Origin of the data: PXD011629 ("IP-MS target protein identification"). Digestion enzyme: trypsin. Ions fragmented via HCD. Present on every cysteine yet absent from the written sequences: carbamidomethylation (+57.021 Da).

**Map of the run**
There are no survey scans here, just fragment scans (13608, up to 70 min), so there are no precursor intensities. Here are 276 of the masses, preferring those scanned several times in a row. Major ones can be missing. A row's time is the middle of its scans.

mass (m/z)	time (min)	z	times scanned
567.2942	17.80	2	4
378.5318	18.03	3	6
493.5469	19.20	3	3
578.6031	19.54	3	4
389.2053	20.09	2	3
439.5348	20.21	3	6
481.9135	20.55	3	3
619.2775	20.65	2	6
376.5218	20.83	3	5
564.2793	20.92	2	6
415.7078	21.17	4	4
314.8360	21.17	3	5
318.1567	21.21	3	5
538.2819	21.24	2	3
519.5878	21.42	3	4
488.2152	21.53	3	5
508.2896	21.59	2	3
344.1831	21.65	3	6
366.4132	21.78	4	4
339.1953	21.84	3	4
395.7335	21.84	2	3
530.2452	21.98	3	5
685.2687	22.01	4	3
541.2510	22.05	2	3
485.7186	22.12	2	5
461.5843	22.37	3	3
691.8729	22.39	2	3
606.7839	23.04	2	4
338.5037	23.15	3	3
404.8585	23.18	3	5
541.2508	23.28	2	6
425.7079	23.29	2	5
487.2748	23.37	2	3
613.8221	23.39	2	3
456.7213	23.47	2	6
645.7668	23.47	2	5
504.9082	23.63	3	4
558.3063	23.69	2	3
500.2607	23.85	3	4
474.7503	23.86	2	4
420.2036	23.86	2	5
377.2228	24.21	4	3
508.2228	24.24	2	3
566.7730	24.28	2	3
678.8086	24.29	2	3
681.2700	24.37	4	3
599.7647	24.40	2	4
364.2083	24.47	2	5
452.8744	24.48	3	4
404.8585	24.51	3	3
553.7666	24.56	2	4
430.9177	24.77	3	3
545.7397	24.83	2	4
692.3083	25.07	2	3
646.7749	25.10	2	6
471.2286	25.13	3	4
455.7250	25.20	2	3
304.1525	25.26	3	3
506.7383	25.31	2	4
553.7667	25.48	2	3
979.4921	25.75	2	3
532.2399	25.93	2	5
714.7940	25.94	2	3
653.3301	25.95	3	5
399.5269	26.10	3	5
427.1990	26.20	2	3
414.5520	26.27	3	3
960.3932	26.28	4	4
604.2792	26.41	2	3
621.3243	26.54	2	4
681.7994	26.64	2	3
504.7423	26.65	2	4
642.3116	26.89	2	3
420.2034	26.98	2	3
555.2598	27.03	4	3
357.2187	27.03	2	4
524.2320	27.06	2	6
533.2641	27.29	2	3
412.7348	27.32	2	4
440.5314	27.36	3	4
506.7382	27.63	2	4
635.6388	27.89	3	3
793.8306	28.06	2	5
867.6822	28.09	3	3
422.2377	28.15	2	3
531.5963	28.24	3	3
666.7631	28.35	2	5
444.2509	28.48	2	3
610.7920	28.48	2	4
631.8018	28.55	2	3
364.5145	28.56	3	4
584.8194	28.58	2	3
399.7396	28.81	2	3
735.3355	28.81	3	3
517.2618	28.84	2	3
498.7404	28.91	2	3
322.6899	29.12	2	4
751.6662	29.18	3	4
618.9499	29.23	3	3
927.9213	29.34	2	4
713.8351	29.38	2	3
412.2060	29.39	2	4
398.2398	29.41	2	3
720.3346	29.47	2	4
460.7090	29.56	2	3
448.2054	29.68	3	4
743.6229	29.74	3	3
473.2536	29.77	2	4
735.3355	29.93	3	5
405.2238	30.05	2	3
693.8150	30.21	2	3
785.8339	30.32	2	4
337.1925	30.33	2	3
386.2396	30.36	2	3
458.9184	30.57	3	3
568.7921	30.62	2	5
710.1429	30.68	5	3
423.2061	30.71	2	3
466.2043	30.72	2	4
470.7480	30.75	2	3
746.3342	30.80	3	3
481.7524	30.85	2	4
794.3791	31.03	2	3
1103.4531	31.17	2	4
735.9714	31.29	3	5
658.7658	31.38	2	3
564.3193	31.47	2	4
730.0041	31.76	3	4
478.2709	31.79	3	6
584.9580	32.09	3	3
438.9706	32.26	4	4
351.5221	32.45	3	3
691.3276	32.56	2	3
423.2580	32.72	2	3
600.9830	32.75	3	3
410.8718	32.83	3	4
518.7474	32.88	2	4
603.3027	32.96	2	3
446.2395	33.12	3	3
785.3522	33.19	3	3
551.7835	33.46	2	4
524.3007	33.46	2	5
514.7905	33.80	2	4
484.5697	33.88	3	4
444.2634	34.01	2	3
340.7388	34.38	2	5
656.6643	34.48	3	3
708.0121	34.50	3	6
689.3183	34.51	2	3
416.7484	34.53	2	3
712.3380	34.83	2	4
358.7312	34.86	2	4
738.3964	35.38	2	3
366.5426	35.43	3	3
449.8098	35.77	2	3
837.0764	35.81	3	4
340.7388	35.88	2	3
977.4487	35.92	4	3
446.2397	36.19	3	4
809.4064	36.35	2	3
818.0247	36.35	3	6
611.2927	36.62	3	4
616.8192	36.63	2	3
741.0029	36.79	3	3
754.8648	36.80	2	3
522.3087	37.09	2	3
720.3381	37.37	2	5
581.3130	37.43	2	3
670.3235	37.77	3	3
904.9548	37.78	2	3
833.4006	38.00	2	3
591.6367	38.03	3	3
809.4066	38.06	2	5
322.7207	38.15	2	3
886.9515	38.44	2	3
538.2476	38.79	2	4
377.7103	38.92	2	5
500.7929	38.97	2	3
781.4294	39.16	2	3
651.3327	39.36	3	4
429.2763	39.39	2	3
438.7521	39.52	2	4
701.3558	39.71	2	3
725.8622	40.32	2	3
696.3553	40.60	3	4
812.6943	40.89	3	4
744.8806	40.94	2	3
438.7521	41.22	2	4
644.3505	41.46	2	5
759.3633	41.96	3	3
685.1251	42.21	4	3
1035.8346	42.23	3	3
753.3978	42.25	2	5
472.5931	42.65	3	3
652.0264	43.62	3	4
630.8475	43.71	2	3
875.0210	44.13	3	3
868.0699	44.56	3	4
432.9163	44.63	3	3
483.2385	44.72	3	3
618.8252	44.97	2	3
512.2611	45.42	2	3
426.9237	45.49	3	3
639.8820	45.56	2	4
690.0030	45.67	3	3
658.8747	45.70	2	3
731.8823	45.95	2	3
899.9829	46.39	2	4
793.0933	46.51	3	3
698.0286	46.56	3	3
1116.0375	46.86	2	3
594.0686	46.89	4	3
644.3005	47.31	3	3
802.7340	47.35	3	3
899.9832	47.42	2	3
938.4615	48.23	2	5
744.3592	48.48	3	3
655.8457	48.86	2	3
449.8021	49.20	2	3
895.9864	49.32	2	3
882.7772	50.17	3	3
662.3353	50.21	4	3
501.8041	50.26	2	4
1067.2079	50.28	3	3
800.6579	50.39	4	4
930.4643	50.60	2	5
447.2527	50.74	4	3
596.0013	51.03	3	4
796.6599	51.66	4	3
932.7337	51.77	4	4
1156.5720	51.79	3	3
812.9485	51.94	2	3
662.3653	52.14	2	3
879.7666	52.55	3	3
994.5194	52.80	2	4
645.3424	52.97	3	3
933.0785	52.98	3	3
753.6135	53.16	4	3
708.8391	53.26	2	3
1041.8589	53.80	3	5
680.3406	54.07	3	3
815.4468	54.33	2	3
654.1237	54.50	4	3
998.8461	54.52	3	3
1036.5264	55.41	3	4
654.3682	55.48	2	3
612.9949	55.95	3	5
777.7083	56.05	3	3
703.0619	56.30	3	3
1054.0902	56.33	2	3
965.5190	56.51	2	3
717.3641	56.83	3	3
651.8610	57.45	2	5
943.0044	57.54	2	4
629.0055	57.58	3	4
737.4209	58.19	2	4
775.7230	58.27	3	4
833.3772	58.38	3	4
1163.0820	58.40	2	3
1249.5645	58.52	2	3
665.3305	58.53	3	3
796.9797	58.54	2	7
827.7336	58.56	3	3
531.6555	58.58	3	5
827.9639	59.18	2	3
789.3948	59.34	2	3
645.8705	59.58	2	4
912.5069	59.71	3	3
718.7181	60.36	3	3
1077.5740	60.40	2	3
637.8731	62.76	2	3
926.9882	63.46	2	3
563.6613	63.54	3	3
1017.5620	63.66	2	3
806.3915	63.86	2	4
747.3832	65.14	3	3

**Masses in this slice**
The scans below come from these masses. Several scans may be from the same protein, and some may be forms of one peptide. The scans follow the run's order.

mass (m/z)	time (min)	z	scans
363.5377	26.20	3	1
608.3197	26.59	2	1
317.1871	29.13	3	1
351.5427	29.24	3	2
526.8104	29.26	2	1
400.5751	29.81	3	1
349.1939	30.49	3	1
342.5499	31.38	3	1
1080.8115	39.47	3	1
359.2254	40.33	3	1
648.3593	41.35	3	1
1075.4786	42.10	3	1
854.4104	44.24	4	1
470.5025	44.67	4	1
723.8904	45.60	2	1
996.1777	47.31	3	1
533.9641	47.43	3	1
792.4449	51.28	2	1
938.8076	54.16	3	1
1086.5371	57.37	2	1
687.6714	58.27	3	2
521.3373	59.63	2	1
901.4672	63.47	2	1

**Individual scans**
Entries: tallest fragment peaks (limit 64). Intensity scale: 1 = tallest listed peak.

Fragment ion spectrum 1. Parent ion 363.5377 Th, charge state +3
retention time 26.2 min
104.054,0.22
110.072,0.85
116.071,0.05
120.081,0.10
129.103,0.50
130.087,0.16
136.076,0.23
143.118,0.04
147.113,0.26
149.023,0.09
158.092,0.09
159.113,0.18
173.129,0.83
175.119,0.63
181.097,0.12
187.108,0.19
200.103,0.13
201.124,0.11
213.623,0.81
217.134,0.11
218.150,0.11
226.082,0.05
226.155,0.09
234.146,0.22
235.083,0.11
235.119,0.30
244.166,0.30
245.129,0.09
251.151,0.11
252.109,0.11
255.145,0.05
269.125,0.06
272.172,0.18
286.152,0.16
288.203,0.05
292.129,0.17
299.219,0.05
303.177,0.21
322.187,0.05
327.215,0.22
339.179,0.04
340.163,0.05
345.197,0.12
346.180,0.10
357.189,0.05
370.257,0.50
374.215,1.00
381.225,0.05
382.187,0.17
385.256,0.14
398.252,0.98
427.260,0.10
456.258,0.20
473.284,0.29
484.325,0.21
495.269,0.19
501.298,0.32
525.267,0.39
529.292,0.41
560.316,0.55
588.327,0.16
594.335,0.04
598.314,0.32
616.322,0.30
Marked peaks:
ion	m/z
y1	175.119
y2	303.177
y3	374.215
y4	473.284
y5	560.316
y6++	346.180
b3	327.215
b4	398.252
b5	529.292
b6	616.322
y1-NH3	158.092
y2-NH3	286.152
y3-NH3	357.189
y4-NH3	456.258
b2-NH3++	120.081
b4-NH3	381.225
b6-H2O	598.314
a3	299.219
a4	370.257
a5	501.298
a6	588.327
immonium M	104.054
Assignment: RVAAMSVAQR - near certain, 99%

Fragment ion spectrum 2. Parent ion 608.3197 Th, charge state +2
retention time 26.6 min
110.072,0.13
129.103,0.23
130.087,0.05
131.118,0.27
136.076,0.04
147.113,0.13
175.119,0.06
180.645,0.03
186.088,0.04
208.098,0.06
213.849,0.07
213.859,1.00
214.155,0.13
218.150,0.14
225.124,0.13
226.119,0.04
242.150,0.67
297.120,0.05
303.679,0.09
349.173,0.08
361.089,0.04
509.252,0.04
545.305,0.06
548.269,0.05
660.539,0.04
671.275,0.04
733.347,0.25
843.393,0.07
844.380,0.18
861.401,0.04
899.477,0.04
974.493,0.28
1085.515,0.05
Marked peaks:
ion	m/z
y1	147.113
y2	218.150
y5	548.269
y7	733.347
y8	861.401
y9	974.493
b2	242.150
y1-H2O	129.103
y1-NH3	130.087
y8-H2O	843.393
y8-NH3	844.380
y10-NH3	1085.515
b2-NH3	225.124
a2	214.155
int QG	186.088
Assignment: LQIQGQTNDAK - near certain, 99%

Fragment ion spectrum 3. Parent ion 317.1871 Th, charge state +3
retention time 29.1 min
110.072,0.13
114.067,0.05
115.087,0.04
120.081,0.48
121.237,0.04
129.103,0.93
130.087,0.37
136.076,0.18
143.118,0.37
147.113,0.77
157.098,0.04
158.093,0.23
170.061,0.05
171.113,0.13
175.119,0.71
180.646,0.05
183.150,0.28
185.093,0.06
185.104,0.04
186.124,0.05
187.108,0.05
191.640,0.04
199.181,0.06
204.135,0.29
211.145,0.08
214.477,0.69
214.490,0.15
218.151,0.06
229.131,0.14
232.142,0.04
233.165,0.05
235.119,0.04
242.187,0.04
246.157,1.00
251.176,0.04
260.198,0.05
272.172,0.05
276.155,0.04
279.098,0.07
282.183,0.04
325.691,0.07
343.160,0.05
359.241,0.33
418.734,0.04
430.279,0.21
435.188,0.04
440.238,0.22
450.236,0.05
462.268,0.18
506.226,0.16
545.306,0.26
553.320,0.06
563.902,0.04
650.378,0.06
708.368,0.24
Marked peaks:
ion	m/z
y1	175.119
y2	246.157
y3	359.241
y4	430.279
y5	545.306
y6	708.368
y7++	418.734
b2	242.187
y1-NH3	158.093
y2-NH3	229.131
immonium Y	136.076
Assignment: IKYDAIAR - near certain, 99%

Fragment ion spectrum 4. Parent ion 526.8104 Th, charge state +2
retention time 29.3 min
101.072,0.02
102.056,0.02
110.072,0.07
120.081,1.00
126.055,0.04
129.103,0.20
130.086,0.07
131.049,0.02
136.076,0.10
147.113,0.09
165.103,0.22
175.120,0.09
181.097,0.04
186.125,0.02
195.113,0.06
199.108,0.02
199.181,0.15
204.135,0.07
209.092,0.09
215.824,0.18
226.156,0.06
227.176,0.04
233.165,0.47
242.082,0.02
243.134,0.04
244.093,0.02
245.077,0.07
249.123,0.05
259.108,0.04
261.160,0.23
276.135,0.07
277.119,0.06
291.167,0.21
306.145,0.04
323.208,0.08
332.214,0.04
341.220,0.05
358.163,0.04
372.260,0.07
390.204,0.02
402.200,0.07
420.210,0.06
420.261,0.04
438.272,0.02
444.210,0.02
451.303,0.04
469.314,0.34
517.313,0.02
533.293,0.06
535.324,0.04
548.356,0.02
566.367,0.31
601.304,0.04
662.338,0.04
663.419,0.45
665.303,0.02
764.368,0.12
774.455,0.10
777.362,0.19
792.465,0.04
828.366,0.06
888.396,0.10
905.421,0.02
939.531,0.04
Marked peaks:
ion	m/z
y1	147.113
y3	372.260
y4	469.314
y5	566.367
y6	663.419
y6++	332.214
y7	792.465
y8	939.531
b2	261.160
b3	390.204
y1-H2O	129.103
y1-NH3	130.086
y4-H2O	451.303
y7-H2O	774.455
a2	233.165
int PP	195.113
int PK	226.156
int FE-CO	249.123
int FE-H2O	259.108
int FE	277.119
int PPK	323.208
int PPPK	420.261
int PPPPK	517.313
immonium E	102.056
immonium F	120.081
Assignment: IFEPPPPKK - near certain, 99%
Further peaks fit a co-eluting peptide: FQDELESGK/2 at m/z 526.75, with y2 204.135, b2 276.135, y3 291.167, y4 420.210, y5 533.293, y6 662.338, y7 777.362, y8 905.421

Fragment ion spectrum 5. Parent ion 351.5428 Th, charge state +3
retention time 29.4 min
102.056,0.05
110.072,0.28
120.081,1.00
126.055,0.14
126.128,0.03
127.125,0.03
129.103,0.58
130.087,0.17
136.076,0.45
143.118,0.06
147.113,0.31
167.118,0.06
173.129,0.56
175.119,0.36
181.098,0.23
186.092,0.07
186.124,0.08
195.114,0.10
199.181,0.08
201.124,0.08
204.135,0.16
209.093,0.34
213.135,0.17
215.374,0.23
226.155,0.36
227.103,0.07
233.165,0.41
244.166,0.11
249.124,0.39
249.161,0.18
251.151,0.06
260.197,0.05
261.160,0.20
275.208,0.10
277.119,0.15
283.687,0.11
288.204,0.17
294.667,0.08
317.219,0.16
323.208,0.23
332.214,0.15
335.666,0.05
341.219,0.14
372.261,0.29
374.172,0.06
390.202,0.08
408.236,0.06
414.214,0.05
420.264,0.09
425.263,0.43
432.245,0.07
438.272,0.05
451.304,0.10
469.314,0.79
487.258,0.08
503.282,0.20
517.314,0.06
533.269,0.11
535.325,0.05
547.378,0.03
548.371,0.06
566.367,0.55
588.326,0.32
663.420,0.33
Same neutral mass as scan 4, at another charge and at about the same time. Recurring here: that scan's b2, b3, y1, y3, y4, y5, y6 and y6++.
Marked peaks:
ion	m/z
y1	147.113
y2	275.208
y3	372.261
y4	469.314
y5	566.367
y5++	283.687
y6	663.420
y6++	332.214
b2	261.160
b3	390.202
b4	487.258
y1-H2O	129.103
y1-NH3	130.087
y4-H2O	451.304
a2	233.165
int PPK	323.208
int FEP	374.172
int PPPK	420.264
int PPPPK	517.314
immonium E	102.056
immonium F	120.081
Assignment: IFEPPPPKK - near certain, 99%

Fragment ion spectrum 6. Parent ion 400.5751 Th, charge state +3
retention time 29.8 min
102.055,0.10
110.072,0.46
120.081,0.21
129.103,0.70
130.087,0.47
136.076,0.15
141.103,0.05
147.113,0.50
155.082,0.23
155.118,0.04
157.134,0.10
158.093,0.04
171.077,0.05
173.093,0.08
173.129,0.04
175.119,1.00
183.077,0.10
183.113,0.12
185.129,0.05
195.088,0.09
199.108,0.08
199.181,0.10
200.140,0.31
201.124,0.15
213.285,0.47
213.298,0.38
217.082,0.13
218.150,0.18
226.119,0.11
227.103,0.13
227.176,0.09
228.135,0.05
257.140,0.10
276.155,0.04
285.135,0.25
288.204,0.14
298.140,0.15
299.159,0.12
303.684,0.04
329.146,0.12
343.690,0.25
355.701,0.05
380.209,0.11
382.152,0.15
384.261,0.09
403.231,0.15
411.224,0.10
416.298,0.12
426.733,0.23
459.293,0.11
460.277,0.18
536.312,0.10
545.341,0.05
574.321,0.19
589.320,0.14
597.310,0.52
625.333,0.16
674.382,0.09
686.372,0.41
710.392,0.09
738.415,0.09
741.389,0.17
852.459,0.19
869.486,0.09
Marked peaks:
ion	m/z
y1	175.119
y3	403.231
y6	674.382
y11++	536.312
b2	200.140
b4	384.261
y1-NH3	158.093
b2-NH3	183.113
immonium E	102.055
Assignment: KAALAAATVEVR - near certain, 99%

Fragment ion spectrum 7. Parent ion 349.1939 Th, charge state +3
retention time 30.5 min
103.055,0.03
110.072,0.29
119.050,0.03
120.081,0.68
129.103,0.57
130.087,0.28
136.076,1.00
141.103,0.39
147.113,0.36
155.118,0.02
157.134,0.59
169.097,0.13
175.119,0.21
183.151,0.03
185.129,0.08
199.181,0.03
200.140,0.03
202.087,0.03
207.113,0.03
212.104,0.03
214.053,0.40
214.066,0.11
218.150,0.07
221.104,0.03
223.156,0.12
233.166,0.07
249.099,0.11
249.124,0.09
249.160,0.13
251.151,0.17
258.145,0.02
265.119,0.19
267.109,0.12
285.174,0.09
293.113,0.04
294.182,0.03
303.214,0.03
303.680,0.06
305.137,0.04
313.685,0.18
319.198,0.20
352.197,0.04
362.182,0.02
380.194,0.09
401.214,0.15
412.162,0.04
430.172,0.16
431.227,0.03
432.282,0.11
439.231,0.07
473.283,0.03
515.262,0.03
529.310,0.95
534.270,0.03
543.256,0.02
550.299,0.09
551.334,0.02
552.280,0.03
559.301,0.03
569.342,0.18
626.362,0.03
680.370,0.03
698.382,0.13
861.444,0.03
Marked peaks:
ion	m/z
y1	147.113
y2	218.150
y3	319.198
y4	432.282
y5	569.342
y5++	285.174
y6	698.382
y7	861.444
y7++	431.227
b2	185.129
y1-H2O	129.103
y1-NH3	130.087
y2-H2O	200.140
y5-H2O	551.334
y6-H2O	680.370
a2	157.134
int HLT	352.197
int EHL-H2O	362.182
int EHL	380.194
int YEH-H2O	412.162
int YEH	430.172
int LYEH	543.256
immonium H	110.072
immonium Y	136.076
Assignment: ALYEHLTAK - near certain, 99%

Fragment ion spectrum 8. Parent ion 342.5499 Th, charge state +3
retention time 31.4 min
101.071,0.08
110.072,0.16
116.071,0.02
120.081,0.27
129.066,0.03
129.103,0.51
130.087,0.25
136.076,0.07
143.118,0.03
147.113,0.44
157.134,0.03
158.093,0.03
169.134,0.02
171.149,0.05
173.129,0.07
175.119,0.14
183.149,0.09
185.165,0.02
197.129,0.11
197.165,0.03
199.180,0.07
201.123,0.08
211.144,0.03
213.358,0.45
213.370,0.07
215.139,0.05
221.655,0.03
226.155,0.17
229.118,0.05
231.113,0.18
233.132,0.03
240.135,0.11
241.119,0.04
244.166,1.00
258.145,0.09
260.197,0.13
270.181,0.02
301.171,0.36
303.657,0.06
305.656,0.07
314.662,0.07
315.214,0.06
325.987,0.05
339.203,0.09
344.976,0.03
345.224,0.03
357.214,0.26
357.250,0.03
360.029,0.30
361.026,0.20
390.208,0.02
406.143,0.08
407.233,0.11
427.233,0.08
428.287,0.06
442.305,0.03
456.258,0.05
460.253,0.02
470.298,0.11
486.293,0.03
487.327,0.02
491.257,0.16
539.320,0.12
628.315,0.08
Marked peaks:
ion	m/z
y1	147.113
y2	244.166
y3	357.250
y4	428.287
b2	258.145
b3	357.214
b4	470.298
y1-H2O	129.103
y1-NH3	130.087
y2-H2O	226.155
y5-NH3	539.320
b2-H2O	240.135
b2-NH3	241.119
b3-H2O	339.203
a4	442.305
immonium Q	101.071
Assignment: KEVIQALPK - near certain, 99%

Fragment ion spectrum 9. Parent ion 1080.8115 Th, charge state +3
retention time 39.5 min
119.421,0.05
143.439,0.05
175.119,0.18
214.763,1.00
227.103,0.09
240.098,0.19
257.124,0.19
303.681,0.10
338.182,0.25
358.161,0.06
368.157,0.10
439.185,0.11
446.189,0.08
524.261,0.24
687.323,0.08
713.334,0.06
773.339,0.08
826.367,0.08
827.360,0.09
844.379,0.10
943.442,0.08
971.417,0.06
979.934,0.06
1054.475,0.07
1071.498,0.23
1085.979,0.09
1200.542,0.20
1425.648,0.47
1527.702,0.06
Marked peaks:
ion	m/z
y1	175.119
y2	338.182
y3	524.261
y4	687.323
y6	943.442
y7	1071.498
y8	1200.542
y10	1425.648
y10++	713.334
y15++	979.934
y17++	1085.979
b4	446.189
b7	773.339
b8	844.379
y7-NH3	1054.475
y15-NH3++	971.417
b8-H2O	826.367
b8-NH3	827.360
int PE	227.103
int QQ	257.124
int PEPD	439.185
Assignment: STEQQQAAPEPDPSTM[Oxidation]TPQEQQQYWYR - near certain, 99%

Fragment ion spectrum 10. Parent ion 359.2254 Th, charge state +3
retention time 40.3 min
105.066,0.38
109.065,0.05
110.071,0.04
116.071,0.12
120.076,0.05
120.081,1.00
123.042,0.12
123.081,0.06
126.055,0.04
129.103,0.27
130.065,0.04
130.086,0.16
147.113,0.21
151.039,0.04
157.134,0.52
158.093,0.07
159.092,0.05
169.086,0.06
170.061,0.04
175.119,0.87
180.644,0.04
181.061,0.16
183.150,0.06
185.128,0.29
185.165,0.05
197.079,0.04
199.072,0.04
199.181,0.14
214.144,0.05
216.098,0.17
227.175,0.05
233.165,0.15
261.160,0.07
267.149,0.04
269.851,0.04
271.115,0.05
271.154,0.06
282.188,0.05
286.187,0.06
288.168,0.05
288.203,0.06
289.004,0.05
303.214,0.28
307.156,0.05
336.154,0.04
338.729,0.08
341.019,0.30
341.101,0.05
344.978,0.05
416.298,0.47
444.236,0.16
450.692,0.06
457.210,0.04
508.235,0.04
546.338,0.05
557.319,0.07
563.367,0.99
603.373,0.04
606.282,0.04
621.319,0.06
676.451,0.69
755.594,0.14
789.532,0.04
Marked peaks:
ion	m/z
y1	175.119
y2	303.214
y3	416.298
y4	563.367
y4++	282.188
y5	676.451
y5++	338.729
y6	789.532
b2	216.098
y1-NH3	158.093
y2-NH3	286.187
y4-NH3	546.338
b2-NH3	199.072
int AL-CO	157.134
int AL	185.128
int LL-CO	199.181
int LL	227.175
int LF-CO	233.165
int LF	261.160
immonium F	120.081
Assignment: SQALLFIKR - near certain, 99%

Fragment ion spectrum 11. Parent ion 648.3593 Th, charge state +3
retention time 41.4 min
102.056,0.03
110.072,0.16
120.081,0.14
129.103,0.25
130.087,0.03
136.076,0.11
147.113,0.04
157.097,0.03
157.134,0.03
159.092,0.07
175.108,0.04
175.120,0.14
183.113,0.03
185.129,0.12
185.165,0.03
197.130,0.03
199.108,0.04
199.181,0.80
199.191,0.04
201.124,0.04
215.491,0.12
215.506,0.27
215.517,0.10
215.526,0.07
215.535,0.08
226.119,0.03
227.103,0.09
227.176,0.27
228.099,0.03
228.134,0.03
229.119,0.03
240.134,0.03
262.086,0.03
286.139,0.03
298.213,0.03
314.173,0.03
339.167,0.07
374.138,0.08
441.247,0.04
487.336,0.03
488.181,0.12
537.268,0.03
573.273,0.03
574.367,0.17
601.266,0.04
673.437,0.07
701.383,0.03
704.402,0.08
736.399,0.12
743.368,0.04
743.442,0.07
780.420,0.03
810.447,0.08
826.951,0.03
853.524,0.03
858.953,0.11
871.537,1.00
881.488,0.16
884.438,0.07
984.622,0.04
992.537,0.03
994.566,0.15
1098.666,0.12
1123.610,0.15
Marked peaks:
ion	m/z
y1	147.113
y4	487.336
y5	574.367
y6	673.437
y8	871.537
y9	984.622
y10	1098.666
y13++	736.399
y16++	858.953
b2	227.176
b3	298.213
y1-H2O	129.103
y1-NH3	130.087
y8-H2O	853.524
y13-CH4SO++	704.402
y16-CH4SO++	826.951
a2	199.181
int IA-CO	157.134
int TV-H2O	183.113
int IA	185.129
int PT	199.108
int TV	201.124
int PE	227.103
int NL	228.134
int M[Oxidation]N	262.086
int PEM[Oxidation]	374.138
int PEM[Oxidation]N	488.181
int PEM[Oxidation]NL	601.266
immonium E	102.056
Assignment: IIASSPEM[Oxidation]NLPTVSALRK - near certain, 99%

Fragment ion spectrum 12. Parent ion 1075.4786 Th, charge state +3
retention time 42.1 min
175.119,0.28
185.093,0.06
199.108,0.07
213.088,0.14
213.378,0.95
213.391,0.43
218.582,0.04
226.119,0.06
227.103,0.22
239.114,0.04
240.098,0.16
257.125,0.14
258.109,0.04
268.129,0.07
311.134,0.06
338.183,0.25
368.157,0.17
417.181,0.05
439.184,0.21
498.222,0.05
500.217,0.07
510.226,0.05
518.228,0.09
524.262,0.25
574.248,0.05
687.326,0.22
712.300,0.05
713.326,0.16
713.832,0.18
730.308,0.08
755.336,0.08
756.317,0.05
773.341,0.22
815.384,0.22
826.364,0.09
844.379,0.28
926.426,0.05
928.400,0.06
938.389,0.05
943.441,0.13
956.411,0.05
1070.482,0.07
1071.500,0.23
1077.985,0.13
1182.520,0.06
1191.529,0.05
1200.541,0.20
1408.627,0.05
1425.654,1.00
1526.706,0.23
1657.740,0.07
Relative to scan 9, this peptide measures about 16.00 Da lighter. Shared peaks include that scan's y2, y3, y4, y6, y7, y8, y10 and y10++. Moved by the same mass, divided by the ion's charge: scan 9's y17++ to 1077.985.
Marked peaks:
ion	m/z
y1	175.119
y2	338.183
y3	524.262
y4	687.326
y5	815.384
y6	943.441
y7	1071.500
y8	1200.541
y10	1425.654
y10++	713.326
y11	1526.706
y12	1657.740
y17++	1077.985
b5	574.248
b7	773.341
b8	844.379
b10	1070.482
y6-NH3	926.426
y10-NH3	1408.627
b7-H2O	755.336
b7-NH3	756.317
b8-H2O	826.364
int PS	185.093
int TP	199.108
int PD	213.088
int PQ	226.119
int PE	227.103
int EQ-H2O	240.098
int QQ	257.125
int EQ	258.109
int PSTM	417.181
int PEPD	439.184
int PDPST	498.222
int PSTMT	518.228
y10++ M+1	713.832
Assignment: STEQQQAAPEPDPSTMTPQEQQQYWYR - near certain, 99%

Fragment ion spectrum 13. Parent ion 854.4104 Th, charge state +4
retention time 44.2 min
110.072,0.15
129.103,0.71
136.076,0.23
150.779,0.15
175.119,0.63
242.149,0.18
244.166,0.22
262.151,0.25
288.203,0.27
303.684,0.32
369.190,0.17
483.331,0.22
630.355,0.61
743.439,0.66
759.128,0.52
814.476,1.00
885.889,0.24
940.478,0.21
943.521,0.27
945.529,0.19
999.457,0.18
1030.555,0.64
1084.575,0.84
Marked peaks:
ion	m/z
y1	175.119
y2	288.203
y5	630.355
y6	743.439
y7	814.476
y8	943.521
y9	1030.555
b5	483.331
b16++	885.889
b19++	999.457
int IQ	242.149
immonium H	110.072
Assignment: KAVLASMDNENM[Oxidation]HTPDIGGQGTTSEAIQDVIR - toss-up, 45% or KAVLASM[Oxidation]DNENMHTPDIGGQGTTSEAIQDVIR - toss-up, 45%
Same sequence; the site is what is uncertain.

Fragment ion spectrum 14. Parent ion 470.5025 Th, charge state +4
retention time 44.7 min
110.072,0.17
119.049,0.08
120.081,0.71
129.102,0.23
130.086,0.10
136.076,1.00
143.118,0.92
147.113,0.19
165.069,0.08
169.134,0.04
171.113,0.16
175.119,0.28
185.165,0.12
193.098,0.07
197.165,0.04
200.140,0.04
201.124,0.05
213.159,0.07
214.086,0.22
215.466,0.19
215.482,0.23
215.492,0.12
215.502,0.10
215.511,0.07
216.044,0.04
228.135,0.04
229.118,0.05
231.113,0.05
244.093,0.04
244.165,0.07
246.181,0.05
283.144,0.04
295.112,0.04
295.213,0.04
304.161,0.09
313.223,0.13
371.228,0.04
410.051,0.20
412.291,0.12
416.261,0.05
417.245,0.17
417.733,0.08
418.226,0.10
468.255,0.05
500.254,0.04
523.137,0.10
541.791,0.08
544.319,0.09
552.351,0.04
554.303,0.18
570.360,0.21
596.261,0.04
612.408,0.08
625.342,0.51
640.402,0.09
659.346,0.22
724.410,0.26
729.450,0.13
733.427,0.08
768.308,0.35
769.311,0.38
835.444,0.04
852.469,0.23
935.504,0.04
Marked peaks:
ion	m/z
y1	175.119
y2	304.161
y3	417.245
y4	554.303
y5	625.342
y6	724.410
y7	852.469
y8++	500.254
b2	200.140
b3	313.223
b4	412.291
b6	570.360
b7	733.427
y7-NH3	835.444
y7-H2O++	417.733
y7-NH3++	418.226
y8-CH4SO	935.504
y8-CH4SO++	468.255
b3-H2O	295.213
b6-H2O	552.351
int VA-CO	143.118
int VA	171.113
int LV-CO	185.165
int VT	201.124
int LV	213.159
int QV	228.135
int FM[Oxidation]	295.112
int LVTG	371.228
immonium H	110.072
immonium F	120.081
immonium Y	136.076
Assignment: KALVTGYFM[Oxidation]QVAHLER - near certain, 99%

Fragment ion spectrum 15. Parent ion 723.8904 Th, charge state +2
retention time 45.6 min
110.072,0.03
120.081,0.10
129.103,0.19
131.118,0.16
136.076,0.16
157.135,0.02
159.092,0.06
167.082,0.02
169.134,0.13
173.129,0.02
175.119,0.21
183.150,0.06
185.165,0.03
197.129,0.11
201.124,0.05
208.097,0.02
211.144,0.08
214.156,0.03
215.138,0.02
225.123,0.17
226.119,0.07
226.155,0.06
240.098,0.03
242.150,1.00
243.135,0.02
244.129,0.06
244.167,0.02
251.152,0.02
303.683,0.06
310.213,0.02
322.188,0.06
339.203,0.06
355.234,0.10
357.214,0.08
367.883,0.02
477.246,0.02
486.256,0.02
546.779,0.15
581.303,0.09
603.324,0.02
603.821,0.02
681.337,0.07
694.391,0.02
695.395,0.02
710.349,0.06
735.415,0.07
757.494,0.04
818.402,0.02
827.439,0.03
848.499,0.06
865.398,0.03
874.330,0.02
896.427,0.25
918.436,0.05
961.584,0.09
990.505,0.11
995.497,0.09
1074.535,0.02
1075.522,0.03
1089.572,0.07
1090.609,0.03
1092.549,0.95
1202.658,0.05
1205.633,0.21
Marked peaks:
ion	m/z
y1	175.119
y4	581.303
y5	710.349
y6	896.427
y7	995.497
y8	1092.549
y8++	546.779
y9	1205.633
y9++	603.324
b2	242.150
b3	355.234
y8-H2O	1074.535
y8-NH3	1075.522
b2-NH3	225.123
a2	214.156
int PV-CO	169.134
int LP-CO	183.150
int PV	197.129
int LP	211.144
int LPV	310.213
int QLP	339.203
immonium Y	136.076
immonium W	159.092
y9++ M+1	603.821
Assignment: LQLPVWEYKDR - near certain, 99%
Further peaks fit a co-eluting peptide: DKLVYNVLYYR/2 at m/z 723.39, with b2 244.129, b3 357.214, y6 827.439, y7 990.505, y8 1089.572, y9 1202.658

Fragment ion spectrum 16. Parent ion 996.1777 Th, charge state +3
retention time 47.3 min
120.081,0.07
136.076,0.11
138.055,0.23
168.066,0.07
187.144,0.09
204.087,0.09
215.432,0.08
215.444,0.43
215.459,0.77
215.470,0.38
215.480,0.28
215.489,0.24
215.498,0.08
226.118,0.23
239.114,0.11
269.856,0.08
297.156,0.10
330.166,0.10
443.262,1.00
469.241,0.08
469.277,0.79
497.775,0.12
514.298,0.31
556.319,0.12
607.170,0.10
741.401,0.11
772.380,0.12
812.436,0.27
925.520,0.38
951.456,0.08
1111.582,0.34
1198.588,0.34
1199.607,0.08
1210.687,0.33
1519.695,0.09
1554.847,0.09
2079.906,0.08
Marked peaks:
ion	m/z
y4	443.262
y5	514.298
y7	772.380
y11	1198.588
y14	1519.695
b5	556.319
b7	741.401
b8	812.436
b9	925.520
b12	1210.687
b16	1554.847
b10-H2O++	497.775
int PQ	226.118
int APQ	297.156
Assignment: RLSAQGQAISVVGSLSSM[Oxidation]SPLEEEAPQAK - very likely, 90%

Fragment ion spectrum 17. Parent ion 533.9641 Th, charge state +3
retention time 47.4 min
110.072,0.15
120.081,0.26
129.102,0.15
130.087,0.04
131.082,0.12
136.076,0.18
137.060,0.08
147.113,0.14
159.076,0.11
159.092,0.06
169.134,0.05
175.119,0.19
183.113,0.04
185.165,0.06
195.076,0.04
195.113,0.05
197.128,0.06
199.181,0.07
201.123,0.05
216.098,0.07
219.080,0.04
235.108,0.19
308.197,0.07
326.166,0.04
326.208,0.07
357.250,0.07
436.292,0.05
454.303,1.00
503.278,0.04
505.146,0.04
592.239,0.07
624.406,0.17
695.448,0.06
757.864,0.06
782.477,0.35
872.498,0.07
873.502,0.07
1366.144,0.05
Marked peaks:
ion	m/z
y1	147.113
y3	357.250
y4	454.303
y6	624.406
y7	695.448
y8	782.477
b2	159.076
b6	592.239
y1-H2O	129.102
y1-NH3	130.087
y4-H2O	436.292
a2	131.082
int IS-H2O	183.113
int PP	195.113
int IS	201.123
int TN	216.098
int AM[Oxidation]	219.080
int LPP	308.197
Assignment: ASTNAM[Oxidation]LISAGLPPLK - near certain, 99%

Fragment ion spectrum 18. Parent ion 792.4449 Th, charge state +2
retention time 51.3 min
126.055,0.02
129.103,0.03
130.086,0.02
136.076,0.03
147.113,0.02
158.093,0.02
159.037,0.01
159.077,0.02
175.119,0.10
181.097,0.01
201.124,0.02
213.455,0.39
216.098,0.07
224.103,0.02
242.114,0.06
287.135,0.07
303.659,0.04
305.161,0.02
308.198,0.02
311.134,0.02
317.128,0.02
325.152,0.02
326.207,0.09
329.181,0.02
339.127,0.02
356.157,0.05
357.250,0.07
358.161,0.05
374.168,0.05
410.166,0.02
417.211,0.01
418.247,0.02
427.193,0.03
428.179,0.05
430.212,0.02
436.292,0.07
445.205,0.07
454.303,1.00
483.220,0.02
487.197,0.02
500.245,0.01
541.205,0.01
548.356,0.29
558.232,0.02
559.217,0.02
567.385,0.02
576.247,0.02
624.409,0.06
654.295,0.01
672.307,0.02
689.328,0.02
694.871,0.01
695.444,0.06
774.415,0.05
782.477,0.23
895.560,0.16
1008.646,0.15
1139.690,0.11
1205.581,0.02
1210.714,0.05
Compared with scan 17, this peptide measures about 16.00 Da lighter. Recurring here: that scan's b2, y1, y3, y4, y6, y7 and y8. Moved by the same mass: scan 17's b6 to 576.247.
Marked peaks:
ion	m/z
y1	147.113
y3	357.250
y4	454.303
y5	567.385
y6	624.409
y7	695.444
y8	782.477
y9	895.560
y10	1008.646
y11	1139.690
y12	1210.714
b2	159.077
b4	374.168
b5	445.205
b6	576.247
b7	689.328
y1-H2O	129.103
y1-NH3	130.086
y4-H2O	436.292
b3-H2O	242.114
b4-H2O	356.157
b5-H2O	427.193
b5-NH3	428.179
b6-H2O	558.232
b6-NH3	559.217
b7-NH3	672.307
a5	417.211
int IS	201.124
int TN	216.098
int TNA	287.135
int LPP	308.198
int NAM	317.128
int ISAG	329.181
int NAML	430.212
Assignment: ASTNAMLISAGLPPLK - near certain, 99%

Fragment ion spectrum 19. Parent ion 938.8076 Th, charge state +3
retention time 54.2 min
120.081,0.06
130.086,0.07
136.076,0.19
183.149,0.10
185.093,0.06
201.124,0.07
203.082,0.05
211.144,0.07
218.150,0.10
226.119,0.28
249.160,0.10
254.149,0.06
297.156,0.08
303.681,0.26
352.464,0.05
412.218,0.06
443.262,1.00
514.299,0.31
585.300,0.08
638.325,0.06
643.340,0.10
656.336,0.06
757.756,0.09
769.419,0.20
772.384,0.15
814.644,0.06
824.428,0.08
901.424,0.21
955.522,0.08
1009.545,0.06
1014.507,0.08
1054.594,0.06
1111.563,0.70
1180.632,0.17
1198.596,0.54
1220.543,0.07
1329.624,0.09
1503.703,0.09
Compared with scan 16, this peptide measures about 172.11 Da lighter. The peaks in common include that scan's y4, y5, y7 and y11.
Marked peaks:
ion	m/z
y2	218.150
y4	443.262
y5	514.299
y6	643.340
y7	772.384
y8	901.424
y9	1014.507
y10	1111.563
y11	1198.596
y14	1503.703
b2	201.124
b6	585.300
b7	656.336
b8	769.419
b10	955.522
b11	1054.594
y1-NH3	130.086
b3-H2O	254.149
b7-H2O	638.325
b13-H2O	1180.632
int PL-CO	183.149
int SP	185.093
int PL	211.144
int PQ	226.119
int APQ	297.156
Assignment: LSAQGQAISVVGSLSSMSPLEEEAPQAK - near certain, 99%

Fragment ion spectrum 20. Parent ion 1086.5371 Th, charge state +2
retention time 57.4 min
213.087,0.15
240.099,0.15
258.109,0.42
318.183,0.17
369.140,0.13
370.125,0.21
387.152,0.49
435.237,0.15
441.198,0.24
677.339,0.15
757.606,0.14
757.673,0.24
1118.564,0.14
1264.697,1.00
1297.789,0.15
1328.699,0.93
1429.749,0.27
Marked peaks:
ion	m/z
y3	435.237
y5	677.339
y9	1118.564
y11	1328.699
y12	1429.749
b2	258.109
b3	387.152
y11-CH4SO	1264.697
b2-H2O	240.099
b3-H2O	369.140
b3-NH3	370.125
Assignment: QEEVEQTPLQEALNQLM[Oxidation]R - very likely, 90%

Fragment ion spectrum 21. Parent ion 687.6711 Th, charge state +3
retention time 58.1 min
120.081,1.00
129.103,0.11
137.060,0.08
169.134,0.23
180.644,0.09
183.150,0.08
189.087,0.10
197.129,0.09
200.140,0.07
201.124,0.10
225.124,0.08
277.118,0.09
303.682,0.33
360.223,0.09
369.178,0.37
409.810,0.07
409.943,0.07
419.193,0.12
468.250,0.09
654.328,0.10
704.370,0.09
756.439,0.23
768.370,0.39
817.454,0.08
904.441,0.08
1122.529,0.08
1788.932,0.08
Marked peaks:
ion	m/z
y3	360.223
y5	654.328
y6	768.370
b2	189.087
b9	904.441
y1-H2O	129.103
y6-CH4SO	704.370
y7-CH4SO	817.454
b4-H2O	419.193
int PV-CO	169.134
int PV	197.129
int FE	277.118
int PVGD	369.178
immonium F	120.081
Assignment: TSFTPVGDVFELNFM[Oxidation]NVK - very likely, 90%

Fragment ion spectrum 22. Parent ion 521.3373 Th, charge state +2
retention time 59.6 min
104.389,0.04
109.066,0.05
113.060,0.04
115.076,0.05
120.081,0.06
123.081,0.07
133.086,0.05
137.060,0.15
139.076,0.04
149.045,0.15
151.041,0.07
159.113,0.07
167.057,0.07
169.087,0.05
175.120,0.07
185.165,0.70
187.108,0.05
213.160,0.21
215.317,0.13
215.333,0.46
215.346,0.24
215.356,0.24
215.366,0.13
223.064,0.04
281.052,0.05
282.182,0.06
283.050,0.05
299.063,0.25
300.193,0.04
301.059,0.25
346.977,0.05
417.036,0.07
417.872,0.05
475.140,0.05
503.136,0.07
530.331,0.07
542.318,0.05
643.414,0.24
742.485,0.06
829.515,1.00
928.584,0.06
Marked peaks:
ion	m/z
y1	175.120
y4	530.331
y5	643.414
y6	742.485
y7	829.515
y8	928.584
b2	213.160
b3	300.193
b3-H2O	282.182
a2	185.165
int VS-CO	159.113
int VS	187.108
Assignment: LVSVLELLR - near certain, 99%

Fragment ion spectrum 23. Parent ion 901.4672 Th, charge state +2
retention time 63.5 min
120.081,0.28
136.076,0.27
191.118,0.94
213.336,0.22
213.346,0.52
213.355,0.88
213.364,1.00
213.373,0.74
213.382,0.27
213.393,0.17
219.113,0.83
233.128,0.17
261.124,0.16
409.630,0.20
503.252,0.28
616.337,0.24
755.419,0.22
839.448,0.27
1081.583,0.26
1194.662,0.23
Marked peaks:
ion	m/z
y7	839.448
y9	1081.583
y10	1194.662
b2	219.113
a2	191.118
int EPYL	503.252
int PYLEI	616.337
immonium F	120.081
immonium Y	136.076
Assignment: AFEPYLEILEVYSTK - very likely, 90%

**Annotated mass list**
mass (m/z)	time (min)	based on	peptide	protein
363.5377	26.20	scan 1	RVAAMSVAQR	DHX15
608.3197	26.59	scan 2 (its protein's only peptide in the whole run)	LQIQGQTNDAK	SLC25A30 (rests on one peptide)
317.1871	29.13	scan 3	IKYDAIAR	SNW1
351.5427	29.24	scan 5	IFEPPPPKK	DHX15
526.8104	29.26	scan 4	IFEPPPPKK	DHX15
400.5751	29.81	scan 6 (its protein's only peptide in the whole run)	KAALAAATVEVR	FHA domain-containing protein FHA2 (A0A1D6KJS7) (rests on one peptide)
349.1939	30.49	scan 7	ALYEHLTAK	LRPPRC
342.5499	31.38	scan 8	KEVIQALPK	SYMPK
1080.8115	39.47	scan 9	STEQQQAAPEPDPSTM[Oxidation]TPQEQQQYWYR	YLPM1
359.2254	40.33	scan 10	SQALLFIKR	SYMPK
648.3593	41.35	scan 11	IIASSPEM[Oxidation]NLPTVSALRK	PYCR2
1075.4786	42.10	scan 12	STEQQQAAPEPDPSTMTPQEQQQYWYR	YLPM1
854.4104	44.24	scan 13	KAVLASMDNENM[Oxidation]HTPDIGGQGTTSEAIQDVIR (site uncertain)	IDH3G
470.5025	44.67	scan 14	KALVTGYFM[Oxidation]QVAHLER	DHX15
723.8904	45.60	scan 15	LQLPVWEYKDR	DHX15
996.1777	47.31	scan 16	RLSAQGQAISVVGSLSSM[Oxidation]SPLEEEAPQAK	SYMPK
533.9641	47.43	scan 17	ASTNAM[Oxidation]LISAGLPPLK	DHX15
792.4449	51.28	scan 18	ASTNAMLISAGLPPLK	DHX15
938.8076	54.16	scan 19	LSAQGQAISVVGSLSSMSPLEEEAPQAK	SYMPK
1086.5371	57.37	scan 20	QEEVEQTPLQEALNQLM[Oxidation]R	BRD7
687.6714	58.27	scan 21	TSFTPVGDVFELNFM[Oxidation]NVK	RPN2
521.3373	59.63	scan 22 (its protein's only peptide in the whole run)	LVSVLELLR	SLC2A9 (rests on one peptide)
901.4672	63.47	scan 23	AFEPYLEILEVYSTK	SGPL1

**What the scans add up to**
- Scans 1, 4, 5, 14, 15, 17 and 18: 5 peptides of ATP-dependent RNA helicase DHX15 (DHX15, O43143, Homo sapiens). These scans cover residues 63-78, 135-145, 195-204, 400-408 and 691-706 of its 795 residues.
- Scans 8, 10, 16 and 19: 4 peptides of Symplekin (SYMPK, Q92797, Homo sapiens). These scans cover residues 492-520, 730-738 and 901-909 of its 1274 residues.